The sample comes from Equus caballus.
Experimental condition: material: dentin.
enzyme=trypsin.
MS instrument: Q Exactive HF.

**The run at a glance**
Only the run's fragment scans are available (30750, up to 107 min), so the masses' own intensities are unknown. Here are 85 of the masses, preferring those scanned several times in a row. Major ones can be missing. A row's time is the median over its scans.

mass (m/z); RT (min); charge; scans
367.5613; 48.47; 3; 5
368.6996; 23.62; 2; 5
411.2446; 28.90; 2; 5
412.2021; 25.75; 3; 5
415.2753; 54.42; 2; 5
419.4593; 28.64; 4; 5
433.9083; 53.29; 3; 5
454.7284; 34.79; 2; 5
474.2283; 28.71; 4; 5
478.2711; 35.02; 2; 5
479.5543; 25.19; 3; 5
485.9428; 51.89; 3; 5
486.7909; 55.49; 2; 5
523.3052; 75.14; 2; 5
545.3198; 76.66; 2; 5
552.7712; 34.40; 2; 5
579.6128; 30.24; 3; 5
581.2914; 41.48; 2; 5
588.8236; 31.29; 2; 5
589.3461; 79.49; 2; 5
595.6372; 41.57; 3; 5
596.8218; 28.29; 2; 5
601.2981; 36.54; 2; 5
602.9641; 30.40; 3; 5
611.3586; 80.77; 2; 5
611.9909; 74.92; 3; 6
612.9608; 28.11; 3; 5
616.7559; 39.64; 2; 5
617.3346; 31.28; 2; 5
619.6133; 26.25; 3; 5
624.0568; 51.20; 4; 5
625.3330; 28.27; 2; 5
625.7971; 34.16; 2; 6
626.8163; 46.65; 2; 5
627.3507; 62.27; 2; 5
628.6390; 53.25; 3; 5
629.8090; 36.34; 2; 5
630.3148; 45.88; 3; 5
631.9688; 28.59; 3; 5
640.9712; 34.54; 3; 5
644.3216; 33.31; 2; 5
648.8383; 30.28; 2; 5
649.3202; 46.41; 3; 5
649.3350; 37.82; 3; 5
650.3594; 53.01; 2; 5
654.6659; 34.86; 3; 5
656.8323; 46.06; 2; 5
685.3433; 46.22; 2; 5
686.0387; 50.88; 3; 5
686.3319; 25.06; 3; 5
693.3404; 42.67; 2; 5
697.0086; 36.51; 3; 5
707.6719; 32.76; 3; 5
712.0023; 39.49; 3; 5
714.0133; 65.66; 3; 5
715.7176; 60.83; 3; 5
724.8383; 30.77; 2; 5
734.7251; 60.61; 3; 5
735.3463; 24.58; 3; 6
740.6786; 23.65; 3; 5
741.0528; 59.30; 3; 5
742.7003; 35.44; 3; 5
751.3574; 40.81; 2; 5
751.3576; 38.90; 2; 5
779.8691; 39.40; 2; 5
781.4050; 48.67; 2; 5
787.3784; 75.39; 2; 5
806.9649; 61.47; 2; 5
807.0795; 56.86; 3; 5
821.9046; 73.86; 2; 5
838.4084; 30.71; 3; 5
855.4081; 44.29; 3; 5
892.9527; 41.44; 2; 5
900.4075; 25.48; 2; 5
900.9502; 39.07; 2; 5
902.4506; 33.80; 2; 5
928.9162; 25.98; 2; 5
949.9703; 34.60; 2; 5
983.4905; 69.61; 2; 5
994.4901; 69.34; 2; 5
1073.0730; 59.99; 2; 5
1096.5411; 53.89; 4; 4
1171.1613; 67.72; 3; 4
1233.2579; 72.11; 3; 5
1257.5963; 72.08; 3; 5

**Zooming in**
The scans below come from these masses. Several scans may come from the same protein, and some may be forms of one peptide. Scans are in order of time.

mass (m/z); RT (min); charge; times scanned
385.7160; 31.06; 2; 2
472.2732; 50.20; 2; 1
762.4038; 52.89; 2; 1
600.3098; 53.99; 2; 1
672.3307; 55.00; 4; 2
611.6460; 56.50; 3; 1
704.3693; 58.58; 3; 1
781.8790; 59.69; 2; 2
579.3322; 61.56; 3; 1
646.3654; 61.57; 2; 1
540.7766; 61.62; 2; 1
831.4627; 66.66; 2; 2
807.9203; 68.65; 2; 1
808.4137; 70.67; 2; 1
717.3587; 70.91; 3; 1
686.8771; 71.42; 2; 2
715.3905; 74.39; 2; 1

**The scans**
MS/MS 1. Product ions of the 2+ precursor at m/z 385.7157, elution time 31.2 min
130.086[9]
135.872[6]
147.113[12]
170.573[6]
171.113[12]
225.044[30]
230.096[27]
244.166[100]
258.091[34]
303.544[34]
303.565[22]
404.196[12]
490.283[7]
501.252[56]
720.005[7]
Ion assignments: 147.113 -> y1, 244.166 -> y2, 404.196 -> y3, 501.252 -> y4, 171.113 -> b2, 130.086 -> y1-NH3, 230.096 -> internal-PC[Carbamidomethyl]-CO, 258.091 -> internal-PC[Carbamidomethyl]
Sequences that fit:
1) LGVPC[Carbamidomethyl]PK: 99%
Protein: Procollagen C-endopeptidase enhancer (PCOLCE, F6WZ69)

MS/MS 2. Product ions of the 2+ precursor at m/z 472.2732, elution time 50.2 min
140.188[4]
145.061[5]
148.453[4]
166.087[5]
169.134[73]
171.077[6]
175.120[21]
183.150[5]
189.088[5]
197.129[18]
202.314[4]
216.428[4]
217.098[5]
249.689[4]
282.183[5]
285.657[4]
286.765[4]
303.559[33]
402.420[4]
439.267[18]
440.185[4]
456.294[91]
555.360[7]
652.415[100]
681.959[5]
Ion assignments: 175.120 -> y1, 456.294 -> y4, 555.360 -> y5, 652.415 -> y6, 145.061 -> b2, 439.267 -> y4-NH3, 169.134 -> internal-PV-CO, 197.129 -> internal-PV, 282.183 -> internal-PLA
Sequences that fit:
1) SGFPVPLAR: 99%
Protein: Myeloperoxidase (MPO, F7BZ88)

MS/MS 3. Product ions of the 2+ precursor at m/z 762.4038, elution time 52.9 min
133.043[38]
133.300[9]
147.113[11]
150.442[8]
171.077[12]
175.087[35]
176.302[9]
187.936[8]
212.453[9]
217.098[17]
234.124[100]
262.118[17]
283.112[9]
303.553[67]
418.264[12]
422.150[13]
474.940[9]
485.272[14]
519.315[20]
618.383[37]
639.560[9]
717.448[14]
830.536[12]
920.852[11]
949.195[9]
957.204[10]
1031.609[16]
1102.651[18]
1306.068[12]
Ion assignments: 147.113 -> y1, 418.264 -> y4, 519.315 -> y5, 618.383 -> y6, 717.448 -> y7, 830.536 -> y8, 1031.609 -> y10, 1102.651 -> y11, 262.118 -> b2, 422.150 -> b3, 234.124 -> a2, 133.043 -> immonium C(cam)
Sequences that fit:
1) NFC[Carbamidomethyl]ASNLVVTATVK: 99%
Protein: Procollagen C-endopeptidase enhancer (PCOLCE, F6WZ69)

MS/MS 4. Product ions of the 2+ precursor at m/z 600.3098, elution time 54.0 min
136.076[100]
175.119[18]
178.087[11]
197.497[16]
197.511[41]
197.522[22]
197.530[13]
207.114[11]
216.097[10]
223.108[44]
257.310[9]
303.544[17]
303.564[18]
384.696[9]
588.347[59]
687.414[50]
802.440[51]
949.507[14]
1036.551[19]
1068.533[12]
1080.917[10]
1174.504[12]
Ion assignments: 175.119 -> y1, 588.347 -> y5, 687.414 -> y6, 802.440 -> y7, 949.507 -> y8, 1036.551 -> y9, 223.108 -> a2, 216.097 -> internal-TN, 136.076 -> immonium Y
Sequences that fit:
1) YSFDVTNVVR: 99%
Protein: Beta-mannosidase (MANBA, A0A9L0TSA5)

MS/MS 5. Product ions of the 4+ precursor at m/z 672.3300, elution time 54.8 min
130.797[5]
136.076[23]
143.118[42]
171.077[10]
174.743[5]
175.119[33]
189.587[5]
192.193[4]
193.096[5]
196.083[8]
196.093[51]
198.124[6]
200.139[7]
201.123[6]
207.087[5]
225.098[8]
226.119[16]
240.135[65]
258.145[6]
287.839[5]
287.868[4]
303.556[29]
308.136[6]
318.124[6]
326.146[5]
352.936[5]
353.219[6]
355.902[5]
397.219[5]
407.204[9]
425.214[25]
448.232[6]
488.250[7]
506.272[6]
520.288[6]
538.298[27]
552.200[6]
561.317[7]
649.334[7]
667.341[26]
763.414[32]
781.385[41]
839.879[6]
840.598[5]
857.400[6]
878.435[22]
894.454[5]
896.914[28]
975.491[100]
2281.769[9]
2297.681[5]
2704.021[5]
Ion assignments: 175.119 -> y1, 448.232 -> y3, 561.317 -> y4, 896.914 -> y14++, 225.098 -> b2, 326.146 -> b3, 425.214 -> b4, 538.298 -> b5, 667.341 -> b6, 781.385 -> b7, 318.124 -> y2-NH3, 839.879 -> y13-NH3++, 207.087 -> b2-H2O, 308.136 -> b3-H2O, 407.204 -> b4-H2O, 520.288 -> b5-H2O, 649.334 -> b6-H2O, 397.219 -> a4, 136.076 -> immonium Y
Sequences that fit:
1) HSTVLENLPQEADRDEYQLLC[Carbamidomethyl]R: 90%
Protein: Serotransferrin (TF, P27425)

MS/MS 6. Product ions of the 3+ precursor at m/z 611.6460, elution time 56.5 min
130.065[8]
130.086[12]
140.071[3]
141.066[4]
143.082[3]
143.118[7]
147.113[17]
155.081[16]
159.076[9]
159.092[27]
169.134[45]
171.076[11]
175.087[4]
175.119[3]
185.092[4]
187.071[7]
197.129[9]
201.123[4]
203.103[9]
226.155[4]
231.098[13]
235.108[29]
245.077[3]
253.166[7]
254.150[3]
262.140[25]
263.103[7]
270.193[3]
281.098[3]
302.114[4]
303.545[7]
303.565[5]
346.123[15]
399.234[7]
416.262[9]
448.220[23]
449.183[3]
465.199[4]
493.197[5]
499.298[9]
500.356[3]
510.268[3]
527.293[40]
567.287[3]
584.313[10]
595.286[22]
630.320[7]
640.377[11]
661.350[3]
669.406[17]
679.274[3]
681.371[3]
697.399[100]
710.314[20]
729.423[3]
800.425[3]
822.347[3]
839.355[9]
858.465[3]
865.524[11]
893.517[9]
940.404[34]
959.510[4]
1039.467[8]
Ion assignments: 147.113 -> y1, 262.140 -> y2, 448.220 -> y3, 595.286 -> y4, 710.314 -> y5, 839.355 -> y6, 940.404 -> y7, 1039.467 -> y8, 270.193 -> b2, 399.234 -> b3, 527.293 -> b4, 640.377 -> b5, 697.399 -> b6, 893.517 -> b8, 130.086 -> y1-NH3, 253.166 -> b2-NH3, 510.268 -> b4-NH3, 499.298 -> a4, 669.406 -> a6, 865.524 -> a8, 155.081 -> internal-GP, 169.134 -> internal-PV-CO, 197.129 -> internal-PV, 201.123 -> internal-VT, 203.103 -> internal-TQ[Deamidated]-CO, 231.098 -> internal-TQ[Deamidated], 235.108 -> internal-DF-CO, 245.077 -> internal-Q[Deamidated]D, 254.150 -> internal-GPV, 263.103 -> internal-DF, 302.114 -> internal-WD, 346.123 -> internal-TQ[Deamidated]D, 449.183 -> internal-DFW, 159.092 -> immonium W
Sequences that fit:
1) LREQLGPVTQ[Deamidated]DFWDK: 99%
Protein: Apolipoprotein A-I (APOA1, A0A9L0RR06)

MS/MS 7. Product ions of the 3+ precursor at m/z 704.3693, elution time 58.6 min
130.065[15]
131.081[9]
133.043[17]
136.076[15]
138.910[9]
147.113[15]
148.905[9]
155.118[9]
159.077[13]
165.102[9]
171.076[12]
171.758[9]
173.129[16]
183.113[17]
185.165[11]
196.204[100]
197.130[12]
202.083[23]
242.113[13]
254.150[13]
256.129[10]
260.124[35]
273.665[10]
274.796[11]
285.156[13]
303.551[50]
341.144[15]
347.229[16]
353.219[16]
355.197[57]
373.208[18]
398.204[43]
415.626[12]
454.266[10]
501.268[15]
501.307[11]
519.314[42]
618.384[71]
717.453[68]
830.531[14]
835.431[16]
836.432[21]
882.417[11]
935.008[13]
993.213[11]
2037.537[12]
Against scan 3, the neutral mass is about 587.29 Da heavier. Shared peaks include that scan's y1, y5, y6, y7 and y8.
Ion assignments: 147.113 -> y1, 347.229 -> y3, 519.314 -> y5, 618.384 -> y6, 717.453 -> y7, 830.531 -> y8, 159.077 -> b2, 260.124 -> b3, 373.208 -> b4, 501.268 -> b5, 501.307 -> y5-H2O, 242.113 -> b3-H2O, 355.197 -> b4-H2O, 131.081 -> a2, 202.083 -> internal-SN, 133.043 -> immonium C(cam)
Sequences that fit:
1) TGTLQSNFC[Carbamidomethyl]ASNLVVTATVK: 99%
Protein: Procollagen C-endopeptidase enhancer (PCOLCE, F6WZ69)

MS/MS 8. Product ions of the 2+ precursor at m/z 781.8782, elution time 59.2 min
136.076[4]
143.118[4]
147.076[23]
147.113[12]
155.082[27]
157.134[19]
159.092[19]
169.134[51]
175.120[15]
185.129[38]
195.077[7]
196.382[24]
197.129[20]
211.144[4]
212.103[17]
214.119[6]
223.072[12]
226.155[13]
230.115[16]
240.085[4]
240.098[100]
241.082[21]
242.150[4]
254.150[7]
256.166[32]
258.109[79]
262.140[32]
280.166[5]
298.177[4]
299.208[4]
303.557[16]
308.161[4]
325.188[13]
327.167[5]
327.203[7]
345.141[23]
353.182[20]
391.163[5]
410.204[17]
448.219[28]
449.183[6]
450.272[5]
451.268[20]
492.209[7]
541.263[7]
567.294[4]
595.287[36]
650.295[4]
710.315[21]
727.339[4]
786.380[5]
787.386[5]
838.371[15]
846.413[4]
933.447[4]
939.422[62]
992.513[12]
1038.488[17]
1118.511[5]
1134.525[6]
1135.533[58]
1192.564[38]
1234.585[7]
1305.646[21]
Compared with scan 6, this peptide measures about 270.17 Da lighter. Recurring here: that scan's y1, y2, y3, y4 and y5.
Ion assignments: 147.113 -> y1, 262.140 -> y2, 448.219 -> y3, 595.287 -> y4, 710.315 -> y5, 838.371 -> y6, 939.422 -> y7, 1038.488 -> y8, 1135.533 -> y9, 1192.564 -> y10, 1305.646 -> y11, 258.109 -> b2, 1118.511 -> y9-NH3, 240.098 -> b2-H2O, 241.082 -> b2-NH3, 353.182 -> b3-H2O, 410.204 -> b4-H2O, 230.115 -> a2, 155.082 -> internal-GP, 169.134 -> internal-PV-CO, 197.129 -> internal-PV, 242.150 -> internal-QL, 254.150 -> internal-GPV, 280.166 -> internal-PVT-H2O, 298.177 -> internal-PVT, 345.141 -> internal-TQD, 391.163 -> internal-QDF, 449.183 -> internal-DFW, 492.209 -> internal-TQDF, 541.263 -> internal-PVTQD, 159.092 -> immonium W
Sequences that fit:
1) EQLGPVTQDFWDK: 99%
Protein: Apolipoprotein A-I (APOA1, A0A9L0RR06)
Further peaks fit a co-eluting peptide: LAAAVSNFGYDLYR, 2+, precursor 780.40. Ions: 175.120 -> y1, 185.129 -> b2, 256.166 -> b3, 327.203 -> b4, 451.268 -> y3, 786.380 -> y6, 933.447 -> y7, 1134.525 -> y9

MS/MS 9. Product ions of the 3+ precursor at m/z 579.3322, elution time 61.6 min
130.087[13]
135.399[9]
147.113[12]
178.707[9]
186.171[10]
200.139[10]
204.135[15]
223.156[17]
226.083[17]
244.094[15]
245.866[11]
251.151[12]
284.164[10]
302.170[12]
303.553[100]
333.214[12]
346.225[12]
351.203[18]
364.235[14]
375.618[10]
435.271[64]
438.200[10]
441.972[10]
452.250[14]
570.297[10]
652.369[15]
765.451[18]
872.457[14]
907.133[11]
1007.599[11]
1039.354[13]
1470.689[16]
Ion assignments: 147.113 -> y1, 204.135 -> y2, 351.203 -> y3, 452.250 -> y4, 652.369 -> y6, 765.451 -> y7, 251.151 -> b2, 364.235 -> b3, 435.271 -> b4, 872.457 -> b8, 130.087 -> y1-NH3, 346.225 -> b3-H2O, 223.156 -> a2, 244.094 -> internal-DQ, 302.170 -> internal-SLT, 438.200 -> internal-PPDQ
Sequences that fit:
1) HIIAPPDQVISLTFGK: 99%
Protein: Procollagen C-endopeptidase enhancer (PCOLCE, F6WZ69)

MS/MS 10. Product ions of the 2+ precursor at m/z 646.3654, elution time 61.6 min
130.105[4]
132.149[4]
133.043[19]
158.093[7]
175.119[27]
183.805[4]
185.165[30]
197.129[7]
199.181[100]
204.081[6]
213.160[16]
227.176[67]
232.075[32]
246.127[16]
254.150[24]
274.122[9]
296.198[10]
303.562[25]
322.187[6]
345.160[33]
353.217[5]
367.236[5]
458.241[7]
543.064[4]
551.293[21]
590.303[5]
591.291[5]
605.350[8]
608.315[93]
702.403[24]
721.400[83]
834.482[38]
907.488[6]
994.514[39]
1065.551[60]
Ion assignments: 175.119 -> y1, 322.187 -> y2, 551.293 -> y4, 608.315 -> y5, 721.400 -> y6, 834.482 -> y7, 994.514 -> y8, 1065.551 -> y9, 227.176 -> b2, 458.241 -> b4, 158.093 -> y1-NH3, 590.303 -> y5-H2O, 591.291 -> y5-NH3, 199.181 -> a2, 204.081 -> internal-AC[Carbamidomethyl]-CO, 232.075 -> internal-AC[Carbamidomethyl], 246.127 -> internal-C[Carbamidomethyl]L-CO, 274.122 -> internal-C[Carbamidomethyl]L, 345.160 -> internal-LAC[Carbamidomethyl], 133.043 -> immonium C(cam)
Sequences that fit:
1) LLAC[Carbamidomethyl]LIGTQFR: 99%
Protein: Myeloperoxidase (MPO, F7BZ88)

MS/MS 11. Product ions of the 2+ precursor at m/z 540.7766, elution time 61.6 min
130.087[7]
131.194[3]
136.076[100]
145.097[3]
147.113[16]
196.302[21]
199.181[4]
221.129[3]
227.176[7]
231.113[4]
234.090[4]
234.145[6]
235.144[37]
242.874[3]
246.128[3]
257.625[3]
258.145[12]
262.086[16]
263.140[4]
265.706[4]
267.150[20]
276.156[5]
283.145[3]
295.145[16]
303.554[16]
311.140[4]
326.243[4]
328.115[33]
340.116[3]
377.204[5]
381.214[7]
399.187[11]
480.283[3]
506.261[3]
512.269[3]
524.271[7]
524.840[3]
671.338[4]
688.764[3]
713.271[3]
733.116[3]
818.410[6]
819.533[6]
Ion assignments: 147.113 -> y1, 276.156 -> y2, 377.204 -> y3, 524.271 -> y4, 671.338 -> y5, 818.410 -> y6, 263.140 -> b2, 130.087 -> y1-NH3, 258.145 -> y2-H2O, 506.261 -> y4-H2O, 235.144 -> a2, 267.150 -> internal-FF-CO, 283.145 -> internal-YF-CO, 295.145 -> internal-FF, 311.140 -> internal-YF, 136.076 -> immonium Y
Sequences that fit:
1) VYFFFTEK: 99%
Protein: Semaphorin 3E (SEMA3E, F7DIP3)

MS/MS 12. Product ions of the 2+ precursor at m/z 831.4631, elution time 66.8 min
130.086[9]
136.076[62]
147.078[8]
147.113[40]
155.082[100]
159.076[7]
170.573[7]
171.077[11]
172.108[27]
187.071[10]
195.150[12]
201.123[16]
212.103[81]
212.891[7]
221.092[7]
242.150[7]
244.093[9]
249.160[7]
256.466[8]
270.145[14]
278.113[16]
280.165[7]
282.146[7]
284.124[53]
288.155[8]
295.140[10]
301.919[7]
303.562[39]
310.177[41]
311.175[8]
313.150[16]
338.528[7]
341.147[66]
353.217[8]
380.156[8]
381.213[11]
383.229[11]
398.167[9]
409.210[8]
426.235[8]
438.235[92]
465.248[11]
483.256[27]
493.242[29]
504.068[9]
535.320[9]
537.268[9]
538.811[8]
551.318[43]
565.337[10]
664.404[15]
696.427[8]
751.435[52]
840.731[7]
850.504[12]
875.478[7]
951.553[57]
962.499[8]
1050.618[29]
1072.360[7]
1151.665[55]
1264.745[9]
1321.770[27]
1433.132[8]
Ion assignments: 147.113 -> y1, 310.177 -> y2, 381.213 -> y3, 438.235 -> y4, 551.318 -> y5, 664.404 -> y6, 751.435 -> y7, 850.504 -> y8, 951.553 -> y9, 1050.618 -> y10, 1151.665 -> y11, 1264.745 -> y12, 1321.770 -> y13, 155.082 -> b2, 212.103 -> b3, 341.147 -> b4, 398.167 -> b5, 130.086 -> y1-NH3, 380.156 -> b5-H2O, 493.242 -> b6-H2O, 313.150 -> a4, 159.076 -> internal-GE-CO, 187.071 -> internal-GE, 201.123 -> internal-TV, 242.150 -> internal-IGA, 244.093 -> internal-GEG, 270.145 -> internal-TVS-H2O, 284.124 -> internal-PGE, 288.155 -> internal-TVS, 136.076 -> immonium Y
Sequences that fit:
1) GPGEGLTVTVSLIGAYK: 99%
Protein: Procollagen C-endopeptidase enhancer (PCOLCE, F6WZ69)

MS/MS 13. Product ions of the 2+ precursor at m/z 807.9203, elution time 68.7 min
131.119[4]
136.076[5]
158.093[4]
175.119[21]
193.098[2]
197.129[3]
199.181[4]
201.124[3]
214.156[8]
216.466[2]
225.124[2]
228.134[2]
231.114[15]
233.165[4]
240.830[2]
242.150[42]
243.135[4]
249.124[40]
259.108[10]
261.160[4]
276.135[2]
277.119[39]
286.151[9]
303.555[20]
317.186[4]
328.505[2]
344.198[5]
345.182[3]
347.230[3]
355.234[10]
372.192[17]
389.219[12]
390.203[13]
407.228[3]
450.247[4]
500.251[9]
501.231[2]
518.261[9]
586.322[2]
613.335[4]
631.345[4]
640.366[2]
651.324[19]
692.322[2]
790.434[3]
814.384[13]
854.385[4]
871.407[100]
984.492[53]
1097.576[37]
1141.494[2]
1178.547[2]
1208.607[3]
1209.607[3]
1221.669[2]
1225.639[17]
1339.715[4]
Ion assignments: 175.119 -> y1, 450.247 -> y3, 651.324 -> y5, 814.384 -> y6, 871.407 -> y7, 984.492 -> y8, 1097.576 -> y9, 1225.639 -> y10, 277.119 -> b2, 390.203 -> b3, 518.261 -> b4, 631.345 -> b5, 158.093 -> y1-NH3, 286.151 -> y2-NH3, 854.385 -> y7-NH3, 1208.607 -> y10-NH3, 259.108 -> b2-H2O, 372.192 -> b3-H2O, 500.251 -> b4-H2O, 501.231 -> b4-NH3, 613.335 -> b5-H2O, 249.124 -> a2, 214.156 -> internal-LQ-CO, 233.165 -> internal-FL-CO, 242.150 -> internal-LQ, 261.160 -> internal-FL, 276.135 -> internal-FQ, 355.234 -> internal-LQL, 389.219 -> internal-FLQ, 136.076 -> immonium Y, 1209.607 -> y10-NH3 isotope
Sequences that fit:
1) EFLQLIGYSNFQR: 99%
Protein: Semaphorin 3E (SEMA3E, F7DIP3)

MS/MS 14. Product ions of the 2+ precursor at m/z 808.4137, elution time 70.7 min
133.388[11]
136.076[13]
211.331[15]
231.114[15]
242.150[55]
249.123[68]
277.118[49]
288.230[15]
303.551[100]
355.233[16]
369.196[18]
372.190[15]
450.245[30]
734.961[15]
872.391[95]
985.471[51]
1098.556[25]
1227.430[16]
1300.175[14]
Compared with scan 13, this peptide measures about 0.99 Da heavier. Shared peaks include scan 13's b2 and y3. Moved by the same mass: scan 13's y7 to 872.391, y8 to 985.471, y9 to 1098.556.
Ion assignments: 450.245 -> y3, 872.391 -> y7, 985.471 -> y8, 1098.556 -> y9, 277.118 -> b2, 372.190 -> b3-H2O, 249.123 -> a2, 242.150 -> internal-LQ, 355.233 -> internal-LQL, 136.076 -> immonium Y
Sequences that fit:
1) EFLQLIGYSN[Deamidated]FQR: 85%
Protein: Semaphorin 3E (SEMA3E, F7DIP3)

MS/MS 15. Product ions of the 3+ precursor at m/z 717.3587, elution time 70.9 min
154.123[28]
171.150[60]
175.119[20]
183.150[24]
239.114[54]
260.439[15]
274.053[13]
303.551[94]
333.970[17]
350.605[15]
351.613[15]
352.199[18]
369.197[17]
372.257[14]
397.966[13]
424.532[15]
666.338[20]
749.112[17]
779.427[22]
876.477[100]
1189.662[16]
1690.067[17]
Ion assignments: 175.119 -> y1, 666.338 -> y5, 779.427 -> y6, 876.477 -> y7, 239.114 -> b2, 352.199 -> b3
Sequences that fit:
1) THLLTC[Carbamidomethyl]GTGAFDPLC[Carbamidomethyl]AFIR: 90%
Protein: Semaphorin 3E (SEMA3E, F7DIP3)

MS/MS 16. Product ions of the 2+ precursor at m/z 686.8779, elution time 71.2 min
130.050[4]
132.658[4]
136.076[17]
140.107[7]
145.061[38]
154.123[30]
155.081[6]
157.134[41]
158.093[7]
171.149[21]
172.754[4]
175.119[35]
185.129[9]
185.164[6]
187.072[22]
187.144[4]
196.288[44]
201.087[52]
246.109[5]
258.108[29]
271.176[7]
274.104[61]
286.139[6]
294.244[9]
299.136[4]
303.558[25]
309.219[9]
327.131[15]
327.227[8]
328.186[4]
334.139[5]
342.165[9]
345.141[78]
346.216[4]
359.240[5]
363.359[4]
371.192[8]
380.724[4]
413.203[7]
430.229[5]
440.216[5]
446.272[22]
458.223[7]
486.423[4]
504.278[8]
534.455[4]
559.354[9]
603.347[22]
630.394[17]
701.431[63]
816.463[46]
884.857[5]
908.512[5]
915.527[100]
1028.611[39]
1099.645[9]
Ion assignments: 175.119 -> y1, 359.240 -> y3, 446.272 -> y4, 559.354 -> y5, 630.394 -> y6, 701.431 -> y7, 816.463 -> y8, 915.527 -> y9, 1028.611 -> y10, 1099.645 -> y11, 145.061 -> b2, 274.104 -> b3, 345.141 -> b4, 458.223 -> b5, 158.093 -> y1-NH3, 271.176 -> y2-NH3, 327.131 -> b4-H2O, 440.216 -> b5-H2O, 246.109 -> a3, 430.229 -> a5, 157.134 -> internal-AI-CO, 185.129 -> internal-AI, 187.072 -> internal-GE, 201.087 -> internal-EA, 258.108 -> internal-GEA, 286.139 -> internal-VDA, 328.186 -> internal-IVD, 371.192 -> internal-GEAI
Sequences that fit:
1) SGEAIVDAALSALR: 99%
Protein: Protein disulfide-isomerase A6 (PDIA6, A0A5F5PFG7)

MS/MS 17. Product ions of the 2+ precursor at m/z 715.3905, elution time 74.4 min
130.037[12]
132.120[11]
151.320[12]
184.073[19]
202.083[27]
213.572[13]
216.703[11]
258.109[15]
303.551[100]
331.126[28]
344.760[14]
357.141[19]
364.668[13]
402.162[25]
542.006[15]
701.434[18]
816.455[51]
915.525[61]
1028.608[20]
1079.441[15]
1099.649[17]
Ion assignments: 701.434 -> y7, 816.455 -> y8, 915.525 -> y9, 1028.608 -> y10, 1099.649 -> y11, 202.083 -> b2, 331.126 -> b3, 402.162 -> b4, 184.073 -> b2-H2O, 258.109 -> internal-GEA
Sequences that fit:
1) [Carbamidomethyl]-SGEAIVDAALSALR: 35%
Protein: Protein disulfide-isomerase A6 (PDIA6, A0A5F5PFG7), if the peptide is right

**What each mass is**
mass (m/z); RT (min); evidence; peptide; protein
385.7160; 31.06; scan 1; LGVPC[Carbamidomethyl]PK; PCOLCE
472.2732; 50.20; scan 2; SGFPVPLAR; MPO
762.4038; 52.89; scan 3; NFC[Carbamidomethyl]ASNLVVTATVK; PCOLCE
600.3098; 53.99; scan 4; YSFDVTNVVR; MANBA
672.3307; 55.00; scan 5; HSTVLENLPQEADRDEYQLLC[Carbamidomethyl]R; TF
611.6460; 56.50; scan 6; LREQLGPVTQ[Deamidated]DFWDK; APOA1
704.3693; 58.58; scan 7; TGTLQSNFC[Carbamidomethyl]ASNLVVTATVK; PCOLCE
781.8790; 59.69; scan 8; EQLGPVTQDFWDK; APOA1
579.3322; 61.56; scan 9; HIIAPPDQVISLTFGK; PCOLCE
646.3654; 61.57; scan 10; LLAC[Carbamidomethyl]LIGTQFR; MPO
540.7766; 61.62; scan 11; VYFFFTEK; SEMA3E
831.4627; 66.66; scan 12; GPGEGLTVTVSLIGAYK; PCOLCE
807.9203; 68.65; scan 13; EFLQLIGYSNFQR; SEMA3E
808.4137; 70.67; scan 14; EFLQLIGYSN[Deamidated]FQR; SEMA3E
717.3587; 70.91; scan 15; THLLTC[Carbamidomethyl]GTGAFDPLC[Carbamidomethyl]AFIR; SEMA3E
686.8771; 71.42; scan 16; SGEAIVDAALSALR; PDIA6
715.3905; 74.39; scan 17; [Carbamidomethyl]-SGEAIVDAALSALR (only a guess); PDIA6, if the peptide is right

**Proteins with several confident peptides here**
- Scans 1, 3, 7, 9 and 12: 5 peptides of Procollagen C-endopeptidase enhancer (PCOLCE, F6WZ69). These scans cover residues 225-240, 371-377, 382-401 and 406-422 of its 495 residues.
- Scans 2 and 10: 2 peptides of Myeloperoxidase (MPO, F7BZ88). These scans cover residues 194-202 and 634-644 of its 724 residues.
- Scans 6 and 8: 2 peptides of Apolipoprotein A-I (APOA1, A0A9L0RR06). These scans cover residues 83-97 of its 251 residues.
- Scans 11, 13, 14 and 15: 3 peptides of Semaphorin 3E (SEMA3E, F7DIP3). These scans cover residues 128-146, 283-290 and 752-764 of its 815 residues.